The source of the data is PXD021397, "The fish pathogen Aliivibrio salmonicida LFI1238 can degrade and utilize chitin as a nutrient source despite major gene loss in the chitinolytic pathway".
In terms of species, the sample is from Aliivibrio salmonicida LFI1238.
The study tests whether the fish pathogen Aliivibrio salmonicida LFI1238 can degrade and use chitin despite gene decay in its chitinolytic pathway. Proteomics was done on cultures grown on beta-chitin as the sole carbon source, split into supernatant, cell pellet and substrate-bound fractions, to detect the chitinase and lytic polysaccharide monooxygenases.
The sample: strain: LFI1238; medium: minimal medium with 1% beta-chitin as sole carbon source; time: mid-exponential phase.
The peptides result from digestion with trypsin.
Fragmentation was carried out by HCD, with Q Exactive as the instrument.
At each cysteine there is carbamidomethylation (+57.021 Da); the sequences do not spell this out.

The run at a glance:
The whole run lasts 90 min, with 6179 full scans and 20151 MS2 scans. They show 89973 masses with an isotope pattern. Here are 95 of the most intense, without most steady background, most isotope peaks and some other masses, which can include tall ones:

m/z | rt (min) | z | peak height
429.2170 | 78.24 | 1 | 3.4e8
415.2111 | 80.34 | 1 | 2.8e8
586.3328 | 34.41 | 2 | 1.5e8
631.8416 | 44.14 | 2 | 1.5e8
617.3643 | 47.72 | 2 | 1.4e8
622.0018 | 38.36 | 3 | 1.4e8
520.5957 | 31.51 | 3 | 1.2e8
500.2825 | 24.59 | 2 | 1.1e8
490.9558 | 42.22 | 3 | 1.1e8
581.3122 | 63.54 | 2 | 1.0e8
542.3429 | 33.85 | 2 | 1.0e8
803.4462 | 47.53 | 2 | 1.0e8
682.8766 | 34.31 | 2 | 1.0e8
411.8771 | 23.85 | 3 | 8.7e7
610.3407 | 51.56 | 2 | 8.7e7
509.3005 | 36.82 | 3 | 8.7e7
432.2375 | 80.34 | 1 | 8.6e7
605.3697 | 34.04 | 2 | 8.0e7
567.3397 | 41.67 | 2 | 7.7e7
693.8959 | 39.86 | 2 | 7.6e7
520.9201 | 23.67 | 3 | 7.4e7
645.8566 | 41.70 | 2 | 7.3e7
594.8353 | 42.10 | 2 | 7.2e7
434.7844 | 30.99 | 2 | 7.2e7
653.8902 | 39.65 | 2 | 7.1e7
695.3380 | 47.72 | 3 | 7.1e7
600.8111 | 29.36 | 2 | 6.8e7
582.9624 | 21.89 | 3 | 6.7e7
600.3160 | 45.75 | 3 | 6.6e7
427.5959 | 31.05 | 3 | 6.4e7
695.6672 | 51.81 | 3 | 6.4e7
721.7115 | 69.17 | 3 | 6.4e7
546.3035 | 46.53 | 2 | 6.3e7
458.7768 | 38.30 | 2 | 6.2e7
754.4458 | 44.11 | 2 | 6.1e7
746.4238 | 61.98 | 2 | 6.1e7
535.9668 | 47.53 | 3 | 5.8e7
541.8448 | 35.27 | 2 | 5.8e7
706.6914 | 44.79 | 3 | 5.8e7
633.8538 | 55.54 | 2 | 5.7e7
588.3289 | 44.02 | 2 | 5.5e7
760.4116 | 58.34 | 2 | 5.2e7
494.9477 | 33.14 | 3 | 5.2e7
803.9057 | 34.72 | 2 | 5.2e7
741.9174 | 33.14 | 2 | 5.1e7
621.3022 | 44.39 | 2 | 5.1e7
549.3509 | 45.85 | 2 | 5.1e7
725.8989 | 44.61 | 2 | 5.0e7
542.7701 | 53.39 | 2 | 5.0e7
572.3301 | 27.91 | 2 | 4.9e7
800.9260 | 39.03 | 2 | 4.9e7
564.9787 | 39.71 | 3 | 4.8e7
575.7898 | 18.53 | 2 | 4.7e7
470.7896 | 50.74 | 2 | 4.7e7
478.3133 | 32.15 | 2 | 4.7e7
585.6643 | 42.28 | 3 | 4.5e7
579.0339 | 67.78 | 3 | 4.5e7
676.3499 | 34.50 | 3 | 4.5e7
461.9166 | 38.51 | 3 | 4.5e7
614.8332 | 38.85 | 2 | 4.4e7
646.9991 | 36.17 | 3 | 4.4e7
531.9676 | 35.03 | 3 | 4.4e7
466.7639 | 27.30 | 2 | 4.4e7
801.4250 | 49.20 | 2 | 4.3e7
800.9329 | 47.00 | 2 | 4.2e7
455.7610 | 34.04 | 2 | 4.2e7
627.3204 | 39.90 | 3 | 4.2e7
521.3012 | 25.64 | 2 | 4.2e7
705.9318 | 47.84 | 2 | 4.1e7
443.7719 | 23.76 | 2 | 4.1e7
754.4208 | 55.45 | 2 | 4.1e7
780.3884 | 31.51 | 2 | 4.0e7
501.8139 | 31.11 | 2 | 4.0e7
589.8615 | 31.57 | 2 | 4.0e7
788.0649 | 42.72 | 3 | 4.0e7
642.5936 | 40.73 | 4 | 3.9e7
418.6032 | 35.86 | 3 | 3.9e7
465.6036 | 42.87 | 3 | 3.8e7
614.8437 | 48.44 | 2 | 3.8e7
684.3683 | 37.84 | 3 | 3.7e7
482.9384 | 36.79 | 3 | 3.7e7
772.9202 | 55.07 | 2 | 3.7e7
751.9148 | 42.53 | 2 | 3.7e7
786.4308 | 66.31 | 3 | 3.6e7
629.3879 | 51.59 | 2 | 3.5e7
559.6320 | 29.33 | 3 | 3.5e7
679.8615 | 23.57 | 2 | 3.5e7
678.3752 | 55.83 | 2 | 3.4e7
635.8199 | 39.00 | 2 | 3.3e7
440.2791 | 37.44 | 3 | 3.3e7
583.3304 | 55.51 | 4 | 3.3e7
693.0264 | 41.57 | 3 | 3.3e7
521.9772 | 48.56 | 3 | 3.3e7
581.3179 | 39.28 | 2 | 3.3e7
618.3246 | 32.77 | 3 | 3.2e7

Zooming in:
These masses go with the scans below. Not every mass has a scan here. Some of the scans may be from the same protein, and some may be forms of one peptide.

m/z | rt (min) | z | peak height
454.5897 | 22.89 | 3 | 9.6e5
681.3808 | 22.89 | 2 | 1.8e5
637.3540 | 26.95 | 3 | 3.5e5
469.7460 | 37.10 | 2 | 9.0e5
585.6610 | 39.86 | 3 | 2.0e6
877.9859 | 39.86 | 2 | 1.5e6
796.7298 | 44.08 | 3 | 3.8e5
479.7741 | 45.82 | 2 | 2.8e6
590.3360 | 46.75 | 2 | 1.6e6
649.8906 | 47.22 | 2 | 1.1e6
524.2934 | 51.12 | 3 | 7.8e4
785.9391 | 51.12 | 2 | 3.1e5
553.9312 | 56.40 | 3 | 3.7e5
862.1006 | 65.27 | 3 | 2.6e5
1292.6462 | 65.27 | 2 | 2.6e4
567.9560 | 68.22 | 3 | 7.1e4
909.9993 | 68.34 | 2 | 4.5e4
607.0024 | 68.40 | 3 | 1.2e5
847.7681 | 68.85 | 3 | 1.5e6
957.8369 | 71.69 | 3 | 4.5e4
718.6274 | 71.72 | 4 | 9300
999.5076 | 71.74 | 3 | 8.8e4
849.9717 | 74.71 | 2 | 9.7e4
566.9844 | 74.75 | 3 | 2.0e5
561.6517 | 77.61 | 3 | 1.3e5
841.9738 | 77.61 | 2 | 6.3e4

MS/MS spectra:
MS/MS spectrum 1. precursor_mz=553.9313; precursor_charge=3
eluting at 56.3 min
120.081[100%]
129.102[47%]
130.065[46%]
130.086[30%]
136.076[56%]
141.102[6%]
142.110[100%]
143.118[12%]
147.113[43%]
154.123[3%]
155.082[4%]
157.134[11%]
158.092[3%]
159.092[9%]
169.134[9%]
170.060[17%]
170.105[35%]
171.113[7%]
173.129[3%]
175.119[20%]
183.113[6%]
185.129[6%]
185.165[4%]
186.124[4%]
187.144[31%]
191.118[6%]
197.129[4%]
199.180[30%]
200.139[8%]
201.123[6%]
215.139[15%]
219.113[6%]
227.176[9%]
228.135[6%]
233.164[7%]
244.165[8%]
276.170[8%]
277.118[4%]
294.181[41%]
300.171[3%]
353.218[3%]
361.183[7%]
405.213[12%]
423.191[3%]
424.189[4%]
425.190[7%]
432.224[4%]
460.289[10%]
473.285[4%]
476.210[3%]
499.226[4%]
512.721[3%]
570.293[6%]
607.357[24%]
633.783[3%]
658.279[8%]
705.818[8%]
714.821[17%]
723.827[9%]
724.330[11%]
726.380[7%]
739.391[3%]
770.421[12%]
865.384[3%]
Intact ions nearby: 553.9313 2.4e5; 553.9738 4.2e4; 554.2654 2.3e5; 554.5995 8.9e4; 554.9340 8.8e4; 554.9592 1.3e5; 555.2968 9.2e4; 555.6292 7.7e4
Putative peptide: unknown

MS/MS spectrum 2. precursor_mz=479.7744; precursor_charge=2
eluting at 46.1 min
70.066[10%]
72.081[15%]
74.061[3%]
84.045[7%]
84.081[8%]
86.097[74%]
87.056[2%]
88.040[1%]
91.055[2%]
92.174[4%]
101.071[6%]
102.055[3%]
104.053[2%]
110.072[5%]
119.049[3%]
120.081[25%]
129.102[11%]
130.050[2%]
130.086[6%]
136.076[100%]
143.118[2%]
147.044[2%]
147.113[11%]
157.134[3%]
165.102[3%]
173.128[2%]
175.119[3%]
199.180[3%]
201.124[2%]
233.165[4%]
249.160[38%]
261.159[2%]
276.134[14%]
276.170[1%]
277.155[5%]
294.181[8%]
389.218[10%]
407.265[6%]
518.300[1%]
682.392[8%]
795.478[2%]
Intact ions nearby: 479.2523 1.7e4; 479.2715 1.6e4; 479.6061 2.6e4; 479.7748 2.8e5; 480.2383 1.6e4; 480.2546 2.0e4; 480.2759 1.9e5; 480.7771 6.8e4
Putative peptide: YLFQLFK (high, 99%)
Fragment assignments:
- 84.05: imm(Q-NH3)
- 84.08: imm(K-NH3)
- 86.10: imm(L/I)
- 101.07: imm(Q)
- 120.08: imm(F)
- 129.10: y1-H2O
- 130.09: y1-NH3
- 136.08: imm(Y)
- 147.11: y1
- 233.17: internal-LF-CO
- 249.16: a2
- 261.16: internal-LF
- 276.13: internal-FQ
- 276.17: y2-H2O
- 277.16: b2
- 294.18: y2
- 389.22: internal-LFQ
- 407.27: y3
- 518.30: y4-NH3
- 682.39: y5
- 795.48: y6

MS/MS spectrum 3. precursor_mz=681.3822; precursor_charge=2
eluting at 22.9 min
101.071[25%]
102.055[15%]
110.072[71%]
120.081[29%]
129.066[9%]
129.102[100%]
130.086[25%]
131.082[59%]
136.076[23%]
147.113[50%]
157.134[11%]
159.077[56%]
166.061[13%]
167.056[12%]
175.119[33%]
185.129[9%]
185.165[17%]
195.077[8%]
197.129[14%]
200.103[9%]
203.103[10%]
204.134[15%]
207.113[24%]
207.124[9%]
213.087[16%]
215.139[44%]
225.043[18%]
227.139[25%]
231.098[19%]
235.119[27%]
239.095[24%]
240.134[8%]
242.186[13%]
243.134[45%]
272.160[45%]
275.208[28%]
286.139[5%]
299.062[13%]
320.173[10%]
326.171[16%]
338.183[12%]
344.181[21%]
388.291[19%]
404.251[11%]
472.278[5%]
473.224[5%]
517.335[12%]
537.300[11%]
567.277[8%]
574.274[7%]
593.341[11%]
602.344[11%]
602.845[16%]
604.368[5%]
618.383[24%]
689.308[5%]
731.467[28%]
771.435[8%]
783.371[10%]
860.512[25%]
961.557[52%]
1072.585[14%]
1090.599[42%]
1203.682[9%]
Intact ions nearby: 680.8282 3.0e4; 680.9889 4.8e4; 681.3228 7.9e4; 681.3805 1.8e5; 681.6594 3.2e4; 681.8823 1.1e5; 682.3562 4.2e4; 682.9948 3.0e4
Putative peptide: SAIETELTEIKK (high, 99%)
Fragment assignments:
- 102.06: imm(E)
- 129.10: y1-H2O
- 130.09: y1-NH3
- 131.08: a2
- 147.11: y1
- 159.08: b2
- 272.16: b3
- 275.21: y2
- 326.17: internal-IET-H2O
- 344.18: internal-IET
- 388.29: y3
- 472.28: y8-H2O++
- 473.22: internal-IETE
- 517.34: y4
- 593.34: y10-H2O++
- 602.34: y10++
- 602.85: y10++ isotope
- 618.38: y5
- 731.47: y6
- 860.51: y7
- 961.56: y8
- 1072.59: y9-H2O
- 1090.60: y9
- 1203.68: y10

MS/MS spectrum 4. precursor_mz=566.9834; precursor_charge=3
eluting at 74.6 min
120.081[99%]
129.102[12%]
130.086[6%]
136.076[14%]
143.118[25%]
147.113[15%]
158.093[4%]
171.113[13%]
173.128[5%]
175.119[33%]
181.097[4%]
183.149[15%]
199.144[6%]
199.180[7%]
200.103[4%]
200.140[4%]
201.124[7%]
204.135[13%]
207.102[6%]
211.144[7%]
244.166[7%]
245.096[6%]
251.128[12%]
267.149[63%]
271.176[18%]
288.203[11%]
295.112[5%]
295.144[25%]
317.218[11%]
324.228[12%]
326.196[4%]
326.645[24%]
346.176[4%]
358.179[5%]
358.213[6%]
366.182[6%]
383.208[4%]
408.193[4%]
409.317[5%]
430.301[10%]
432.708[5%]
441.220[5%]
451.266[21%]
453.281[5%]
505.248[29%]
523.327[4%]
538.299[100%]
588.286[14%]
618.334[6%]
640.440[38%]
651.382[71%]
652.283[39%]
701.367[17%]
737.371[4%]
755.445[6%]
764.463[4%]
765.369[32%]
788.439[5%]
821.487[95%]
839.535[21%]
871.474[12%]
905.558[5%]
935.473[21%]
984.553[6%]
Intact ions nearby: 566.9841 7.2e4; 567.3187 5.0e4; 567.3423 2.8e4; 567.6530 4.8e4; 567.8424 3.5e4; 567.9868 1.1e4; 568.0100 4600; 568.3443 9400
Putative peptide: M(ox)PLFM(ox)LLGLLSYLR (high, 99%)
Fragment assignments:
- 120.08: imm(F)
- 136.08: imm(Y)
- 143.12: internal-LG-CO
- 158.09: y1-NH3
- 171.11: internal-LG
- 173.13: internal-LS-CO
- 175.12: y1
- 181.10: b2-CH4SO
- 183.15: internal-PL-CO
- 201.12: internal-LS
- 211.14: internal-PL
- 245.10: b2
- 271.18: y2-NH3
- 288.20: y2
- 295.11: internal-FM(ox)
- 326.20: y5++
- 358.18: b3
- 358.21: internal-PLF
- 408.19: internal-LFM(ox)
- 451.27: y3
- 505.25: b4
- 538.30: y4
- 588.29: b5-CH4SO
- 618.33: internal-PLFM(ox)L
- 651.38: y5
- 652.28: b5
- 701.37: b6-CH4SO
- 737.37: a6
- 764.46: y6
- 765.37: b6
- 821.49: y7
- 871.47: b8-CH4SO
- 935.47: b8
- 984.55: b9-CH4SO

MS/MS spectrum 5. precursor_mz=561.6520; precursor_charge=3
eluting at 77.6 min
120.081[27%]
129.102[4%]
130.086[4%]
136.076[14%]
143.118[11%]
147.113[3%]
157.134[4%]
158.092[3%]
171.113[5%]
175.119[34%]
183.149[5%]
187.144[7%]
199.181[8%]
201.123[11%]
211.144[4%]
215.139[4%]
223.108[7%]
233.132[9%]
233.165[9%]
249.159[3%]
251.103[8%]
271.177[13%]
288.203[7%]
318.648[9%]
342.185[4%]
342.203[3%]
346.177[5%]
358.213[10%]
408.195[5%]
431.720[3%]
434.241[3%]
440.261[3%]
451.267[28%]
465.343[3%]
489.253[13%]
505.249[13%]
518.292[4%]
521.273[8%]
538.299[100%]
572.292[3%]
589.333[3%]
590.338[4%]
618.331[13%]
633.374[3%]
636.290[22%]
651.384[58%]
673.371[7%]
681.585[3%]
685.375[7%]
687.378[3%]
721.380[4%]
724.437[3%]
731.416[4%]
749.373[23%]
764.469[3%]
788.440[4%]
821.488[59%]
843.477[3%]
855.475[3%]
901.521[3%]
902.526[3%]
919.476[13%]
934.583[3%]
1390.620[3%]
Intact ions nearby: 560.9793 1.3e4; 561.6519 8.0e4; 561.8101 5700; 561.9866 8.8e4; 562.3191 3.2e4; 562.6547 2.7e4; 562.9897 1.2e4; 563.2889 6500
Against scan 4, this peptide measures about 15.99 Da lighter. The peaks in common include scan 4's y1, y2, y3, y4, y5, y6 and y7. Moved by the same mass: that scan's b3 to 342.19, b4 to 489.25, b5 to 636.29, b6 to 749.37, b8 to 919.48.
Putative peptide: MPLFM(ox)LLGLLSYLR (fairly high, 90%); M(ox)PLFMLLGLLSYLR (very low, 5%)
These differ only in where the modification sits.
Fragment assignments (best match):
- 120.08: imm(F)
- 136.08: imm(Y)
- 143.12: internal-LG-CO
- 158.09: y1-NH3
- 171.11: internal-LG
- 175.12: y1
- 183.15: internal-PL-CO
- 201.12: internal-LS
- 211.14: internal-PL
- 223.11: internal-SY-CO
- 251.10: internal-SY
- 271.18: y2-NH3
- 288.20: y2
- 342.19: b3
- 358.21: internal-PLF
- 408.20: internal-LFM(ox)
- 434.24: y3-NH3
- 451.27: y3
- 489.25: b4
- 505.25: internal-PLFM(ox)
- 521.27: y4-NH3
- 538.30: y4
- 572.29: b5-CH4SO
- 589.33: y10-NH3++
- 618.33: internal-PLFM(ox)L
- 633.37: y5-H2O
- 636.29: b5
- 651.38: y5
- 685.38: b6-CH4SO
- 721.38: a6
- 731.42: internal-PLFM(ox)LL
- 749.37: b6
- 764.47: y6
- 821.49: y7
- 855.48: b8-CH4SO
- 919.48: b8

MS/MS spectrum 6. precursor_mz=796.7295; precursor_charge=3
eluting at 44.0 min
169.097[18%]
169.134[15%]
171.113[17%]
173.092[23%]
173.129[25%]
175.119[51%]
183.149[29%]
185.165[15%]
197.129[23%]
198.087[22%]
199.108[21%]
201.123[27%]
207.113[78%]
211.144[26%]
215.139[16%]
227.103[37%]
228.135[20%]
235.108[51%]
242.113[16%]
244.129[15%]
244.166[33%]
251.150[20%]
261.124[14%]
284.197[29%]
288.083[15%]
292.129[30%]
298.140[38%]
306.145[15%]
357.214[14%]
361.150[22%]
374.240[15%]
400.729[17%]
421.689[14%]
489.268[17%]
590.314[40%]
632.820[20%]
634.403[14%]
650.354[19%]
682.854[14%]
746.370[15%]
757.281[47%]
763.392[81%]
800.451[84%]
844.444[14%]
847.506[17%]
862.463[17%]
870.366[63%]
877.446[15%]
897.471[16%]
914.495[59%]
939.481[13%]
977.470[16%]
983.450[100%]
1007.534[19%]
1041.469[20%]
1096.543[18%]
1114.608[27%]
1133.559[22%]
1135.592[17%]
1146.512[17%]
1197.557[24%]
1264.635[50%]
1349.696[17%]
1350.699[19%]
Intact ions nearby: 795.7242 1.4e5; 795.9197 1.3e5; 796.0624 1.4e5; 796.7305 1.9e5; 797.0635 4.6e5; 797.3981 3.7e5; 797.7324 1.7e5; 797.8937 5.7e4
Putative peptide: IHDEM(ox)DILYQSINPITDNLK (high, 99%)
Fragment assignments:
- 251.15: b2
- 357.21: y3-NH3
- 374.24: y3
- 400.73: y7++
- 489.27: y4
- 590.31: y5
- 757.28: b6
- 800.45: y7
- 870.37: b7
- 897.47: y8-NH3
- 914.50: y8
- 983.45: b8
- 1114.61: y10
- 1146.51: b9

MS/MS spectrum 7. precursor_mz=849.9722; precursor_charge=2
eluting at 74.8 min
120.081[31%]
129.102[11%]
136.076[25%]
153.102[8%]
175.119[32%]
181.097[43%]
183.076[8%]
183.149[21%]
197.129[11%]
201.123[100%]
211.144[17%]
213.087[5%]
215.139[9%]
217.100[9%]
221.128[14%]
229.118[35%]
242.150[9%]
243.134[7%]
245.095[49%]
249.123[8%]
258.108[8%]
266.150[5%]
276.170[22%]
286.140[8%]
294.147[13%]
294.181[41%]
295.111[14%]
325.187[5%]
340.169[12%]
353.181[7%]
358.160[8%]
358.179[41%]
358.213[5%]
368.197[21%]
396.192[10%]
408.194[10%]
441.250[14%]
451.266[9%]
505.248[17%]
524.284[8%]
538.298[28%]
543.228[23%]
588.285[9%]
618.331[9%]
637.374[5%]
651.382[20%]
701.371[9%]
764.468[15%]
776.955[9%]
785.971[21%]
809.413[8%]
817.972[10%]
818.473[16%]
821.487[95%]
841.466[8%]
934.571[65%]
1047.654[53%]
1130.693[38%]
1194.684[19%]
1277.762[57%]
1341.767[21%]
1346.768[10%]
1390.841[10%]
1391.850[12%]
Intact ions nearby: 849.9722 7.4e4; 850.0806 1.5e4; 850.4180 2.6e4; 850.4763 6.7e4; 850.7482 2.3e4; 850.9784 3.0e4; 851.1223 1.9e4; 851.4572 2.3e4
Same neutral mass as scan 4, in a different charge state and at about the same time. Recurring here: that scan's b3, b4, y1, y3, y4, y5, y6 and y7.
Putative peptide: M(ox)PLFM(ox)LLGLLSYLR (high, 99%)
Fragment assignments:
- 120.08: imm(F)
- 136.08: imm(Y)
- 175.12: y1
- 181.10: b2-CH4SO
- 183.15: internal-PL-CO
- 201.12: internal-LS
- 211.14: internal-PL
- 217.10: a2
- 245.10: b2
- 294.18: b3-CH4SO
- 295.11: internal-FM(ox)
- 340.17: b3-H2O
- 358.18: b3
- 358.21: internal-PLF
- 408.19: internal-LFM(ox)
- 441.25: b4-CH4SO
- 451.27: y3
- 505.25: b4
- 538.30: y4
- 588.29: b5-CH4SO
- 618.33: internal-PLFM(ox)L
- 651.38: y5
- 701.37: b6-CH4SO
- 764.47: y6
- 817.97: precursor-CH4SO++
- 818.47: precursor-CH4SO++ isotope
- 821.49: y7
- 934.57: y8
- 1047.65: y9
- 1130.69: y10-CH4SO
- 1194.68: y10
- 1277.76: y11-CH4SO
- 1341.77: y11
- 1390.84: y12-CH4SO
- 1391.85: y12-CH4SO isotope

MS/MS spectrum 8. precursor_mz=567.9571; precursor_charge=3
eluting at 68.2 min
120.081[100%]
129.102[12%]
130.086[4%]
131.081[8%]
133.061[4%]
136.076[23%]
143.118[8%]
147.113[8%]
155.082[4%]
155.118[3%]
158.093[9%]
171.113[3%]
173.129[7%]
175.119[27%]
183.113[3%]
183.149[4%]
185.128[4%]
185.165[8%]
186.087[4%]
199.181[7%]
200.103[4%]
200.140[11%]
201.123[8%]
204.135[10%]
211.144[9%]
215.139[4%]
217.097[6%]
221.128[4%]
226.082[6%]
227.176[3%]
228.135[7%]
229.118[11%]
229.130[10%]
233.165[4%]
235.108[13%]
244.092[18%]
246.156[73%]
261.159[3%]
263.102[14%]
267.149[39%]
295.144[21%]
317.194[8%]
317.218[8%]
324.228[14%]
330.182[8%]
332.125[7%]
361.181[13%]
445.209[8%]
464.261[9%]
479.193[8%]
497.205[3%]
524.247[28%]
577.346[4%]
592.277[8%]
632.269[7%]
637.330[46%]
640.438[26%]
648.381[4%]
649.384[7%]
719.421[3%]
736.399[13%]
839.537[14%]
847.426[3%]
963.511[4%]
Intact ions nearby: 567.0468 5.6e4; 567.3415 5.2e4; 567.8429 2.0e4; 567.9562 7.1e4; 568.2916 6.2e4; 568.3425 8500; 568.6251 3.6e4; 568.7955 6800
Putative peptide: FDFSILDQVIYDAR (high, 99%)
Fragment assignments:
- 120.08: imm(F)
- 136.08: imm(Y)
- 158.09: y1-NH3
- 173.13: internal-SI-CO
- 175.12: y1
- 183.11: internal-SI-H2O
- 199.18: internal-IL-CO
- 200.14: internal-QV-CO
- 201.12: internal-SI
- 227.18: internal-IL
- 228.14: internal-QV
- 229.12: internal-LD
- 229.13: y2-NH3
- 235.11: a2
- 244.09: internal-DQ
- 246.16: y2
- 263.10: b2
- 361.18: y3
- 479.19: b4-H2O
- 497.21: b4
- 524.25: y4
- 592.28: b5-H2O
- 637.33: y5
- 736.40: y6
- 847.43: y7-NH3

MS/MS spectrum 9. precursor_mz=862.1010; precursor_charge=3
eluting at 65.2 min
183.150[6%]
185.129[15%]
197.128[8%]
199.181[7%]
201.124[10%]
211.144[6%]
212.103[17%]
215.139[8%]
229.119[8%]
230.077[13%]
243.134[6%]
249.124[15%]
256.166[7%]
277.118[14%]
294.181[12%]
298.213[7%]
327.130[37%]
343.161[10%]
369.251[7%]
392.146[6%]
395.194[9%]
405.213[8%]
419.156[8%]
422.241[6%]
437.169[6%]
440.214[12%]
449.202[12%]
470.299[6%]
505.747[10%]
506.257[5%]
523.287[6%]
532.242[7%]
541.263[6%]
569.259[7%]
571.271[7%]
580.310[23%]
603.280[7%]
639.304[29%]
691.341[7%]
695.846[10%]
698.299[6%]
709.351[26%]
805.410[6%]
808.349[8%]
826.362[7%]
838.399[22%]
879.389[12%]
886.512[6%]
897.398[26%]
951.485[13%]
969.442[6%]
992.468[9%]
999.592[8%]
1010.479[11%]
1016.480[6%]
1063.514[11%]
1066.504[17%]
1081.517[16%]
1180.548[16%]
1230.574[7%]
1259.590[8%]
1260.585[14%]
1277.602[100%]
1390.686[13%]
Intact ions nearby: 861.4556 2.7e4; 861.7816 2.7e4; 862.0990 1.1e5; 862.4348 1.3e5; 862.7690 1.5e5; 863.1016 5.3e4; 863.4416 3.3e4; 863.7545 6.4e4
Putative peptide: FEDGYTLALAILPNDLEEGTQFK (high, 99%)
Fragment assignments:
- 183.15: internal-LP-CO
- 185.13: internal-LA
- 197.13: internal-TL-H2O
- 201.12: internal-DL-CO
- 211.14: internal-LP
- 212.10: internal-PN
- 215.14: internal-TL
- 229.12: internal-DL
- 230.08: internal-ND
- 243.13: internal-LE
- 249.12: a2
- 256.17: internal-ALA
- 277.12: b2
- 294.18: y2
- 298.21: internal-LAL
- 327.13: internal-PND
- 343.16: internal-NDL
- 369.25: internal-LALA
- 392.15: b3
- 405.21: y3-NH3
- 422.24: y3
- 437.17: internal-DGYT
- 440.21: internal-LPND
- 506.26: y4-NH3
- 523.29: y4
- 569.26: internal-PNDLE
- 580.31: y5
- 639.30: y11++
- 691.34: y6-H2O
- 695.85: y12++
- 698.30: internal-PNDLEE
- 709.35: y6
- 808.35: b7-H2O
- 826.36: b7
- 838.40: y7
- 879.39: b8-H2O
- 897.40: b8
- 951.49: y8
- 992.47: b9-H2O
- 1010.48: b9
- 1063.51: b10-H2O
- 1066.50: y9
- 1081.52: b10
- 1180.55: y10
- 1259.59: y11-H2O
- 1260.59: y11-NH3
- 1277.60: y11
- 1390.69: y12

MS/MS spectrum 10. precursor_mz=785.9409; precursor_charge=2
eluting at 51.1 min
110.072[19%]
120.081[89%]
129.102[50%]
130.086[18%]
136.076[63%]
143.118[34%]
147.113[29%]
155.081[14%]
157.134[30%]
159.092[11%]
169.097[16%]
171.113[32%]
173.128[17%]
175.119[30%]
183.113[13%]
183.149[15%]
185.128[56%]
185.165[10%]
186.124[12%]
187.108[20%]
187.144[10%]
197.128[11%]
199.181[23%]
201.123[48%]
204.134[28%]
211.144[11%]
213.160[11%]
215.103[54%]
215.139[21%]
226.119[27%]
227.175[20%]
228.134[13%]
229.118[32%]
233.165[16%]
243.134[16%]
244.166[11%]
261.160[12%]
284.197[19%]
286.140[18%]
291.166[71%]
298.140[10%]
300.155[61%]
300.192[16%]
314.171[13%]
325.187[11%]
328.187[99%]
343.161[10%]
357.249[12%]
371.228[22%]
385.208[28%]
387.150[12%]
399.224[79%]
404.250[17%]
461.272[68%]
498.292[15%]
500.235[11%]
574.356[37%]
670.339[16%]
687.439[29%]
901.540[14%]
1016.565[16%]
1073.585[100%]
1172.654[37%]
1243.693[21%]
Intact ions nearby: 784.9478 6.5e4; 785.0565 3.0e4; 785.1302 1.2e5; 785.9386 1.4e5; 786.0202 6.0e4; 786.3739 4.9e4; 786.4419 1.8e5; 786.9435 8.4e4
Putative peptide: VDIAVGDDVLLGISGK (high, 99%)
Fragment assignments:
- 129.10: y1-H2O
- 130.09: y1-NH3
- 143.12: internal-AV-CO
- 147.11: y1
- 157.13: internal-IA-CO
- 171.11: internal-AV
- 173.13: internal-IS-CO
- 183.11: internal-IS-H2O
- 185.13: internal-IA
- 185.17: internal-VL-CO
- 186.12: y2-H2O
- 187.11: a2
- 199.18: internal-LL-CO
- 201.12: internal-IS
- 204.13: y2
- 213.16: internal-VL
- 215.10: b2
- 227.18: internal-LL
- 228.13: internal-AVG
- 229.12: internal-DI
- 284.20: internal-IAV
- 291.17: y3
- 300.16: internal-DIA
- 300.19: a3
- 328.19: b3
- 343.16: internal-AVGD
- 371.23: a4
- 387.15: internal-VGDD
- 399.22: b4
- 404.25: y4
- 461.27: y5
- 498.29: b5
- 574.36: y6
- 670.34: b7
- 687.44: y7
- 901.54: y9
- 1016.57: y10
- 1073.59: y11
- 1172.65: y12
- 1243.69: y13

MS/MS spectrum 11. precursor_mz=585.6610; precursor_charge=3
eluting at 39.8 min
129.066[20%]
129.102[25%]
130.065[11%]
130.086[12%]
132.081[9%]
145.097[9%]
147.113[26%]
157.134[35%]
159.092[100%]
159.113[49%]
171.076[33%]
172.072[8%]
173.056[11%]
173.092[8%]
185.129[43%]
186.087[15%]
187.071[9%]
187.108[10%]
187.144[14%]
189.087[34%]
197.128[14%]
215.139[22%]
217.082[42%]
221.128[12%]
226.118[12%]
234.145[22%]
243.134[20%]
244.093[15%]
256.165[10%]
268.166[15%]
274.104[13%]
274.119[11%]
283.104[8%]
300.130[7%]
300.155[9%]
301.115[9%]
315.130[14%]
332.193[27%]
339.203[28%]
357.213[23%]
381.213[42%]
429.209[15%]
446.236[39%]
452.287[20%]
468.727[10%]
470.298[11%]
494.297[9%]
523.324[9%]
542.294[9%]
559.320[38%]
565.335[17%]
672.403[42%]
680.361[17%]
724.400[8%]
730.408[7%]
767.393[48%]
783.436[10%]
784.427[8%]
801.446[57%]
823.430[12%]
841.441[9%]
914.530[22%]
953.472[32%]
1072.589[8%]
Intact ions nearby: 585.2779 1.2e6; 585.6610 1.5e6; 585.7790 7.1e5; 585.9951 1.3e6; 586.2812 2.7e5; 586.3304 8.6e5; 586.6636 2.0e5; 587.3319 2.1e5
Putative peptide: LAATIADGQIELLNGQK (high, 99%)
Fragment assignments:
- 129.10: y1-H2O
- 130.09: y1-NH3
- 147.11: y1
- 157.13: a2
- 185.13: b2
- 244.09: internal-ADG
- 256.17: b3
- 300.13: internal-NGQ
- 300.16: internal-IAD
- 301.12: internal-DGQ
- 332.19: y3
- 339.20: b4-H2O
- 357.21: b4
- 429.21: y4-NH3
- 446.24: y4
- 452.29: b5-H2O
- 470.30: b5
- 523.32: b6-H2O
- 542.29: y5-NH3
- 559.32: y5
- 672.40: y6
- 783.44: y7-H2O
- 784.43: y7-NH3
- 801.45: y7
- 823.43: b9-H2O
- 841.44: b9
- 914.53: y8
Another precursor seems to contribute: TDWSDAIFSK/2 at m/z 585.28, with b2 217.08, y2 234.15, y3 381.21, y4 494.30, y5 565.34, y6 680.36, y7 767.39, y8 953.47

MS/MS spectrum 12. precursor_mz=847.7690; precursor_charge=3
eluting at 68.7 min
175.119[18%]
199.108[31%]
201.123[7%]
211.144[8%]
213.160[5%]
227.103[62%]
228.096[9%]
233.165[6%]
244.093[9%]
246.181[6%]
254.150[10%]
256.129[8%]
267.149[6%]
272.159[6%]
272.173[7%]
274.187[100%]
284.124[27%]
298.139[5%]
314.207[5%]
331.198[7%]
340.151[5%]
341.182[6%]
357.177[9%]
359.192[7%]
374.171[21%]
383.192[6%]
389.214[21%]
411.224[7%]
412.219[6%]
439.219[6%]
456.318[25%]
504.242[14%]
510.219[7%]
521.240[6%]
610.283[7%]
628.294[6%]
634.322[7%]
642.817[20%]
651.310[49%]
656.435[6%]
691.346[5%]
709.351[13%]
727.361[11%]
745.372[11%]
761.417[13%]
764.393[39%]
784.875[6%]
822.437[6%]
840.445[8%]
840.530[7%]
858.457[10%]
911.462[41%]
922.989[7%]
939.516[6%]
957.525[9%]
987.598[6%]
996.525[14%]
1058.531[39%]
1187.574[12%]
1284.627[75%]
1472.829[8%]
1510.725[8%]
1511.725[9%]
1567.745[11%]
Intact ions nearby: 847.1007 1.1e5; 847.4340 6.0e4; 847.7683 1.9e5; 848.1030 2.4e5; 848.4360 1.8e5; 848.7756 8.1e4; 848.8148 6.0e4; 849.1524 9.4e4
Putative peptide: no reliable match

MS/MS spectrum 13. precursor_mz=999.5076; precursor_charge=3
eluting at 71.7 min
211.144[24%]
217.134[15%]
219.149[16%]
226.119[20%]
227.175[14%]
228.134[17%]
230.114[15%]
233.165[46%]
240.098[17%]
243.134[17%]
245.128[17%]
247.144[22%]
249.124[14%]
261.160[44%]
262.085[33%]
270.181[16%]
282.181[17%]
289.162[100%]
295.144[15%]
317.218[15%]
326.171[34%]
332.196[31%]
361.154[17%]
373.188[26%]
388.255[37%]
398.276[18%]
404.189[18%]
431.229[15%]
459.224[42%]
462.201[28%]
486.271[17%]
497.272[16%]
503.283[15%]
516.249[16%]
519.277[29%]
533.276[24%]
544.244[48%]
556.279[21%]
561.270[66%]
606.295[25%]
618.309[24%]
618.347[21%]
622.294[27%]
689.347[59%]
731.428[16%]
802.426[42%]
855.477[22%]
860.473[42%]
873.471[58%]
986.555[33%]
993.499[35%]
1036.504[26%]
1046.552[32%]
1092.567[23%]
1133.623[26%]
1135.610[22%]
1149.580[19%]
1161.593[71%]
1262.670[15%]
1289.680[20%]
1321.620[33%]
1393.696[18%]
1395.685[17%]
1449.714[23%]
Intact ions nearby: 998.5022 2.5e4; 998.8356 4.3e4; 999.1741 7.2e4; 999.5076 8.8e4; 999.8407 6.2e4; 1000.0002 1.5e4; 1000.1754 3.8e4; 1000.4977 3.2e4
Putative peptide: not identified

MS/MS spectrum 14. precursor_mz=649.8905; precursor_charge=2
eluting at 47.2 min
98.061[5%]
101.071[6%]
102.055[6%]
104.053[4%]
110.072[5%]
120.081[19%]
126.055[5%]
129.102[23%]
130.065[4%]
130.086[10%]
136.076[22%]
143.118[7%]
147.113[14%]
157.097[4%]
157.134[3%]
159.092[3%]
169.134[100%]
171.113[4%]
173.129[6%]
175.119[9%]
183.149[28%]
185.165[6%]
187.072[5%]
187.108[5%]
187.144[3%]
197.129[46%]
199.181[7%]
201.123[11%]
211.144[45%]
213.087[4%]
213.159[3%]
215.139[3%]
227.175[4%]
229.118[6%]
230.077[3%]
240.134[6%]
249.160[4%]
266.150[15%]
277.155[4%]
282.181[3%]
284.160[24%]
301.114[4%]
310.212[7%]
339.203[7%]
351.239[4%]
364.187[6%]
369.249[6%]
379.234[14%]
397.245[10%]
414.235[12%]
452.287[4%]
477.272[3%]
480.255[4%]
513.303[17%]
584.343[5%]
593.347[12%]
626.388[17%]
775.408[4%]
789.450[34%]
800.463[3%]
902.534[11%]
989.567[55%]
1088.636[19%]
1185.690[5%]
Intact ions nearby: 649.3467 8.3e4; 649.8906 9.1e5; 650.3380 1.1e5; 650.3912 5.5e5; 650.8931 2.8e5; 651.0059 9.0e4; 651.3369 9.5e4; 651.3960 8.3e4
Putative peptide: no reliable match

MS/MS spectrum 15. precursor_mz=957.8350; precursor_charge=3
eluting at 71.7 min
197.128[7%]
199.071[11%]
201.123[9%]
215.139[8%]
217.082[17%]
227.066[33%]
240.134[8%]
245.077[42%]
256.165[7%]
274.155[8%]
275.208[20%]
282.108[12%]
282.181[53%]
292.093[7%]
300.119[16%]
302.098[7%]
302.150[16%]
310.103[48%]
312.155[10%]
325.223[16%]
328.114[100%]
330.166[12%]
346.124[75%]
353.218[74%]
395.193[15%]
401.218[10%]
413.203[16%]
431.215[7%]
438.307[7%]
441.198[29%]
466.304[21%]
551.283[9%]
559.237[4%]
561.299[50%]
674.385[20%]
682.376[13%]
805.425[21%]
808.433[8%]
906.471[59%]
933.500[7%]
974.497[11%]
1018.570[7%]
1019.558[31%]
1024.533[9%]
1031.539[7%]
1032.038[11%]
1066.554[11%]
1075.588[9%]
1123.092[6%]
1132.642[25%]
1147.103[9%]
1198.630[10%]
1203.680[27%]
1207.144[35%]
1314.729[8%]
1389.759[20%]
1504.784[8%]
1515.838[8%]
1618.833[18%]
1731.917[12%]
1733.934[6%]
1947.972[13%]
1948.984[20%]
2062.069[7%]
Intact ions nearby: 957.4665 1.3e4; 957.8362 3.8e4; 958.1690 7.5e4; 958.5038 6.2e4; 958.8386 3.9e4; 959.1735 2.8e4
Putative peptide: EDTLPALAISELNDWALITMIGNDKK (high, 99%)
Fragment assignments:
- 197.13: internal-TL-H2O
- 201.12: internal-IS
- 215.14: internal-TL
- 217.08: a2
- 227.07: b2-H2O
- 245.08: b2
- 256.17: internal-ALA
- 275.21: y2
- 282.18: internal-LPA
- 312.16: internal-DTL-H2O
- 328.11: b3-H2O
- 330.17: internal-DTL
- 346.12: b3
- 353.22: internal-PALA
- 441.20: b4-H2O
- 466.30: internal-PALAI
- 561.30: y5
- 674.39: y6
- 805.43: y7
- 906.47: y8
- 974.50: y17++
- 1019.56: y9
- 1066.55: y19++
- 1123.09: y20++
- 1132.64: y10
- 1198.63: y22-NH3++
- 1203.68: y11
- 1207.14: y22++
- 1389.76: y12
- 1504.78: y13
- 1618.83: y14
- 1731.92: y15
- 1947.97: y17
- 1948.98: b18-NH3

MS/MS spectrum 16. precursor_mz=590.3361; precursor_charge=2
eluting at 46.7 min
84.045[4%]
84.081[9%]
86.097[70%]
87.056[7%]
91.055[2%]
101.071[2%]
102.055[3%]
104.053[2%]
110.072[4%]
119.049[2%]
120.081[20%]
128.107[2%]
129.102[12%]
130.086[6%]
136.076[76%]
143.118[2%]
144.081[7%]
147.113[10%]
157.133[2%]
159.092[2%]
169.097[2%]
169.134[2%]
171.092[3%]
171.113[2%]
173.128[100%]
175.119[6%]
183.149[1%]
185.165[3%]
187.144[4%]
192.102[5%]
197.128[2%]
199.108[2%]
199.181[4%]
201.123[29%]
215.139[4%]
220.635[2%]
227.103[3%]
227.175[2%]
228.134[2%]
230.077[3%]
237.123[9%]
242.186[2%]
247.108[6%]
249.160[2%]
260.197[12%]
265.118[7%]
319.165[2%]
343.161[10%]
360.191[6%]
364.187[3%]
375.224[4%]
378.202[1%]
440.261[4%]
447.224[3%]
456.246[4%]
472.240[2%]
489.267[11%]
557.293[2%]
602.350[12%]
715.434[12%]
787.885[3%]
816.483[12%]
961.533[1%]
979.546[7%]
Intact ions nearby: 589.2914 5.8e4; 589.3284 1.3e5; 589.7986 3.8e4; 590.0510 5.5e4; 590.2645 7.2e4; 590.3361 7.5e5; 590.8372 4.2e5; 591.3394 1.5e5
Putative peptide: SLYTLINDLK (high, 99%)
Fragment assignments:
- 84.08: imm(K-NH3)
- 86.10: imm(L/I)
- 87.06: imm(N)
- 129.10: y1-H2O
- 130.09: y1-NH3
- 136.08: imm(Y)
- 147.11: y1
- 173.13: a2
- 187.14: internal-TL-CO
- 197.13: internal-TL-H2O
- 199.18: internal-LI-CO
- 201.12: b2
- 215.14: internal-TL
- 227.18: internal-LI
- 228.13: internal-IN
- 230.08: internal-ND
- 237.12: internal-YT-CO
- 242.19: y2-H2O
- 247.11: internal-YT-H2O
- 260.20: y2
- 265.12: internal-YT
- 343.16: internal-IND
- 360.19: internal-LYT-H2O
- 364.19: b3
- 375.22: y3
- 378.20: internal-LYT
- 447.22: b4-H2O
- 456.25: internal-LIND
- 472.24: y4-NH3
- 489.27: y4
- 602.35: y5
- 715.43: y6
- 816.48: y7
- 961.53: y8-H2O
- 979.55: y8

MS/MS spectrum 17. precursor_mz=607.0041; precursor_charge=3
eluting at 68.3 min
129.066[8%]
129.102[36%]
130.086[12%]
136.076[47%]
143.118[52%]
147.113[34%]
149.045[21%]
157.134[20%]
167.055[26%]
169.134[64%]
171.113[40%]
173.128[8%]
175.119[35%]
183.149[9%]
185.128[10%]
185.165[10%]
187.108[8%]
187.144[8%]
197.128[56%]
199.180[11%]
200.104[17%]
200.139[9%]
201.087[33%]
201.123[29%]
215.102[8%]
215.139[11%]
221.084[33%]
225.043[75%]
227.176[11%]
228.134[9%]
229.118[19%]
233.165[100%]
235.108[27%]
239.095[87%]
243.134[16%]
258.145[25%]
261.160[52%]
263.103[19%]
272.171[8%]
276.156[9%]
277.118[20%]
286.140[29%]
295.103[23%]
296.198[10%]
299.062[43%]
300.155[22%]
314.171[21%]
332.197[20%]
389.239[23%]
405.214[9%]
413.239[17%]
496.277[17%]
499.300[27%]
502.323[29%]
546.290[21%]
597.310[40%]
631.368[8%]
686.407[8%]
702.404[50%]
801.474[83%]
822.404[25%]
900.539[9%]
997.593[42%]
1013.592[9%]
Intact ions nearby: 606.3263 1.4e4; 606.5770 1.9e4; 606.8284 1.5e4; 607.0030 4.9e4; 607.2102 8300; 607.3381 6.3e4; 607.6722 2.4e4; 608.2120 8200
Putative peptide: FIAVDFEPVVAEILEK (high, 99%)
Fragment assignments:
- 129.10: y1-H2O
- 130.09: y1-NH3
- 147.11: y1
- 233.17: a2
- 258.15: y2-H2O
- 261.16: b2
- 276.16: y2
- 286.14: internal-AVD
- 296.20: internal-PVV
- 300.16: internal-VAE
- 314.17: internal-AEI
- 332.20: b3
- 389.24: y3
- 413.24: internal-VAEI
- 496.28: internal-PVVAE
- 499.30: y9++
- 502.32: y4
- 546.29: b5
- 631.37: y5
- 702.40: y6
- 801.47: y7
- 822.40: b7
- 900.54: y8
- 997.59: y9

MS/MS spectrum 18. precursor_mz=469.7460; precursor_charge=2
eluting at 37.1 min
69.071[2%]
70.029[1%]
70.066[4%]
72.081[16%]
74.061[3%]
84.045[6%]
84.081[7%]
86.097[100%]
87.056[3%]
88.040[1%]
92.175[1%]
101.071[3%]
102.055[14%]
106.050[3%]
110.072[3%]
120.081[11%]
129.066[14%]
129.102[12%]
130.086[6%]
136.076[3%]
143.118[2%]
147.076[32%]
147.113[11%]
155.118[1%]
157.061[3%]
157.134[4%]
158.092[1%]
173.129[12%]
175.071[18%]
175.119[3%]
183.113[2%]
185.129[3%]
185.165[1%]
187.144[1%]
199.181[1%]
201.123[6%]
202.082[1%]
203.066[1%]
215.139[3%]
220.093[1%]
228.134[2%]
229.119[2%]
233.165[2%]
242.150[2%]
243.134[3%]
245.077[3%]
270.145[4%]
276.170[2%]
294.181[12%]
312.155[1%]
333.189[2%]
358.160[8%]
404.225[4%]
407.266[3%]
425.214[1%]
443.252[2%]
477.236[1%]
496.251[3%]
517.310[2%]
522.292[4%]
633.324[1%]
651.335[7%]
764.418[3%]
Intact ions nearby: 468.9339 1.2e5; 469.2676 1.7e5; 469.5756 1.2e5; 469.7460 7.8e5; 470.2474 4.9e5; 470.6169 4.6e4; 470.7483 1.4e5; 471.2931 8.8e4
Putative peptide: SSLEDIFK (high, 99%)
Fragment assignments:
- 84.05: imm(E-H2O)
- 84.08: imm(K-NH3)
- 86.10: imm(L/I)
- 88.04: imm(D)
- 102.06: imm(E)
- 120.08: imm(F)
- 129.10: y1-H2O
- 130.09: y1-NH3
- 147.08: a2
- 147.11: y1
- 157.06: b2-H2O
- 173.13: internal-SL-CO
- 175.07: b2
- 183.11: internal-SL-H2O
- 201.12: internal-SL
- 215.14: internal-LE-CO
- 229.12: internal-DI
- 243.13: internal-LE
- 245.08: internal-ED
- 270.15: b3-H2O
- 276.17: y2-H2O
- 294.18: y2
- 358.16: internal-LED
- 407.27: y3
- 522.29: y4
- 633.32: y5-H2O
- 651.34: y5
- 764.42: y6

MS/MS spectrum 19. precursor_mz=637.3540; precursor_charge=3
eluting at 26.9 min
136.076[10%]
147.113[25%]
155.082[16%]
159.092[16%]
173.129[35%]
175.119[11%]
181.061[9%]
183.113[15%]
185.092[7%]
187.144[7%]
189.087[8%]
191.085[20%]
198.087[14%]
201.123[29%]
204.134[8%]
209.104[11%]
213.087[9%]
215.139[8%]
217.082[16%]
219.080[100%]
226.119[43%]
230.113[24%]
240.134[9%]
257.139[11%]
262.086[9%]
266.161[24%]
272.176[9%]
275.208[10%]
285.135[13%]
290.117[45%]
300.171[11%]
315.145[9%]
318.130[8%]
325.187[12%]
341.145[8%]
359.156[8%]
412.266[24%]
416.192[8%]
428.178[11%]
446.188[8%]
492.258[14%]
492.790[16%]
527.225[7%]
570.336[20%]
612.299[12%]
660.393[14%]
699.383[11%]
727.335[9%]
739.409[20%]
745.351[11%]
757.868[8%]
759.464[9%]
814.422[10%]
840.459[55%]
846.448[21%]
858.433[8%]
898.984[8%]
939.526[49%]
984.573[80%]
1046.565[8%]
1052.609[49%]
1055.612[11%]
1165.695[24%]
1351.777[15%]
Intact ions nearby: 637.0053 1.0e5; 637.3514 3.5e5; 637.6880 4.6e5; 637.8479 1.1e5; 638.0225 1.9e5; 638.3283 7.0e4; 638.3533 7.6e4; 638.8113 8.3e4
Putative peptide: ISETQWLLVTTPEHKK (high, 99%)
Fragment assignments:
- 147.11: y1
- 159.09: imm(W)
- 173.13: a2
- 183.11: b2-H2O
- 201.12: b2
- 275.21: y2
- 318.13: internal-SET
- 341.15: internal-ETQ-H2O
- 359.16: internal-ETQ
- 412.27: y3
- 416.19: internal-TQW
- 446.19: internal-SETQ
- 492.26: internal-PEHK
- 727.34: b6-H2O
- 739.41: y6
- 745.35: b6
- 840.46: y7
- 858.43: b7
- 898.98: y15++
- 939.53: y8
- 1052.61: y9
- 1165.70: y10
- 1351.78: y11
Another precursor seems to contribute: M(ox)AAPQVSAEILK/2 at m/z 637.35, with b2 219.08, b3 290.12, y6 660.39, y7 759.46, y9 984.57, y10 1055.61

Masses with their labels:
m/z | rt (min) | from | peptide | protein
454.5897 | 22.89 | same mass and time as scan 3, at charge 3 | SAIETELTEIKK | VSAL_I2535
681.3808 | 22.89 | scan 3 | SAIETELTEIKK | VSAL_I2535
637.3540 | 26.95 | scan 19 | ISETQWLLVTTPEHKK | VSAL_I2535
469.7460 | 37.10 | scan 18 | SSLEDIFK | Uncharacterized protein (B6ET64)
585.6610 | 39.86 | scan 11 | LAATIADGQIELLNGQK | Lipoprotein (B6EHR3)
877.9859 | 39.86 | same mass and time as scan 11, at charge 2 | LAATIADGQIELLNGQK | Lipoprotein (B6EHR3)
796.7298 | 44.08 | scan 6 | IHDEM(ox)DILYQSINPITDNLK | Uncharacterized protein (B6ET64)
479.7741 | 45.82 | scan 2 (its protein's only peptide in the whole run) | YLFQLFK | Sulfurtransferase (B6EMK4) (rests on one peptide)
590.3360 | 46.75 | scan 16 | SLYTLINDLK | Uncharacterized protein (B6ET64)
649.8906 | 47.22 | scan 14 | not assigned | -
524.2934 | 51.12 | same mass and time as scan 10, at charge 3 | VDIAVGDDVLLGISGK | VSAL_I2535
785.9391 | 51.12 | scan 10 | VDIAVGDDVLLGISGK | VSAL_I2535
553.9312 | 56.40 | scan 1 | not assigned | -
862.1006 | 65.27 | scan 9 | FEDGYTLALAILPNDLEEGTQFK | VSAL_I2535
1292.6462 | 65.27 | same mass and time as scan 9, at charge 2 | FEDGYTLALAILPNDLEEGTQFK | VSAL_I2535
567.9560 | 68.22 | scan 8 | FDFSILDQVIYDAR | thiI
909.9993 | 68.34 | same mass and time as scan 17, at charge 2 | FIAVDFEPVVAEILEK | thiI
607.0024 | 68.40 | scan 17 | FIAVDFEPVVAEILEK | thiI
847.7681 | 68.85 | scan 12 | not assigned | -
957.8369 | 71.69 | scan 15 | EDTLPALAISELNDWALITMIGNDKK | VSAL_I2535
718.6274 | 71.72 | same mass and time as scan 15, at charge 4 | EDTLPALAISELNDWALITMIGNDKK | VSAL_I2535
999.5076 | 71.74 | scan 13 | not assigned | -
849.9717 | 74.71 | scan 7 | M(ox)PLFM(ox)LLGLLSYLR | Lipoprotein (B6EHR3)
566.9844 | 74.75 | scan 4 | M(ox)PLFM(ox)LLGLLSYLR | Lipoprotein (B6EHR3)
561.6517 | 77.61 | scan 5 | MPLFM(ox)LLGLLSYLR (site uncertain) | Lipoprotein (B6EHR3)
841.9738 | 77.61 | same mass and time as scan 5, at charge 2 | MPLFM(ox)LLGLLSYLR (site uncertain) | Lipoprotein (B6EHR3)

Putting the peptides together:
- Scans 3, 9, 10, 15 and 19: 5 peptides of tRNA-modifying protein YgfZ (VSAL_I2535, B6EKN9). These scans cover residues 14-39, 90-101, 108-123, 150-165 and 278-300 of its 318 residues.
- Scans 4, 5, 7 and 11: 2 peptides of Lipoprotein (VSAL_I2040, B6EHR3). These scans cover residues 403-433 of its 433 residues.
- Scans 6, 16 and 18: 3 peptides of Uncharacterized protein (VSAL_p320_22, B6ET64). These scans cover residues 145-164, 195-204 and 220-227 of its 227 residues.
- Scans 8 and 17: 2 peptides of tRNA sulfurtransferase (thiI, B6EIB2). These scans cover residues 239-254 and 367-380 of its 482 residues.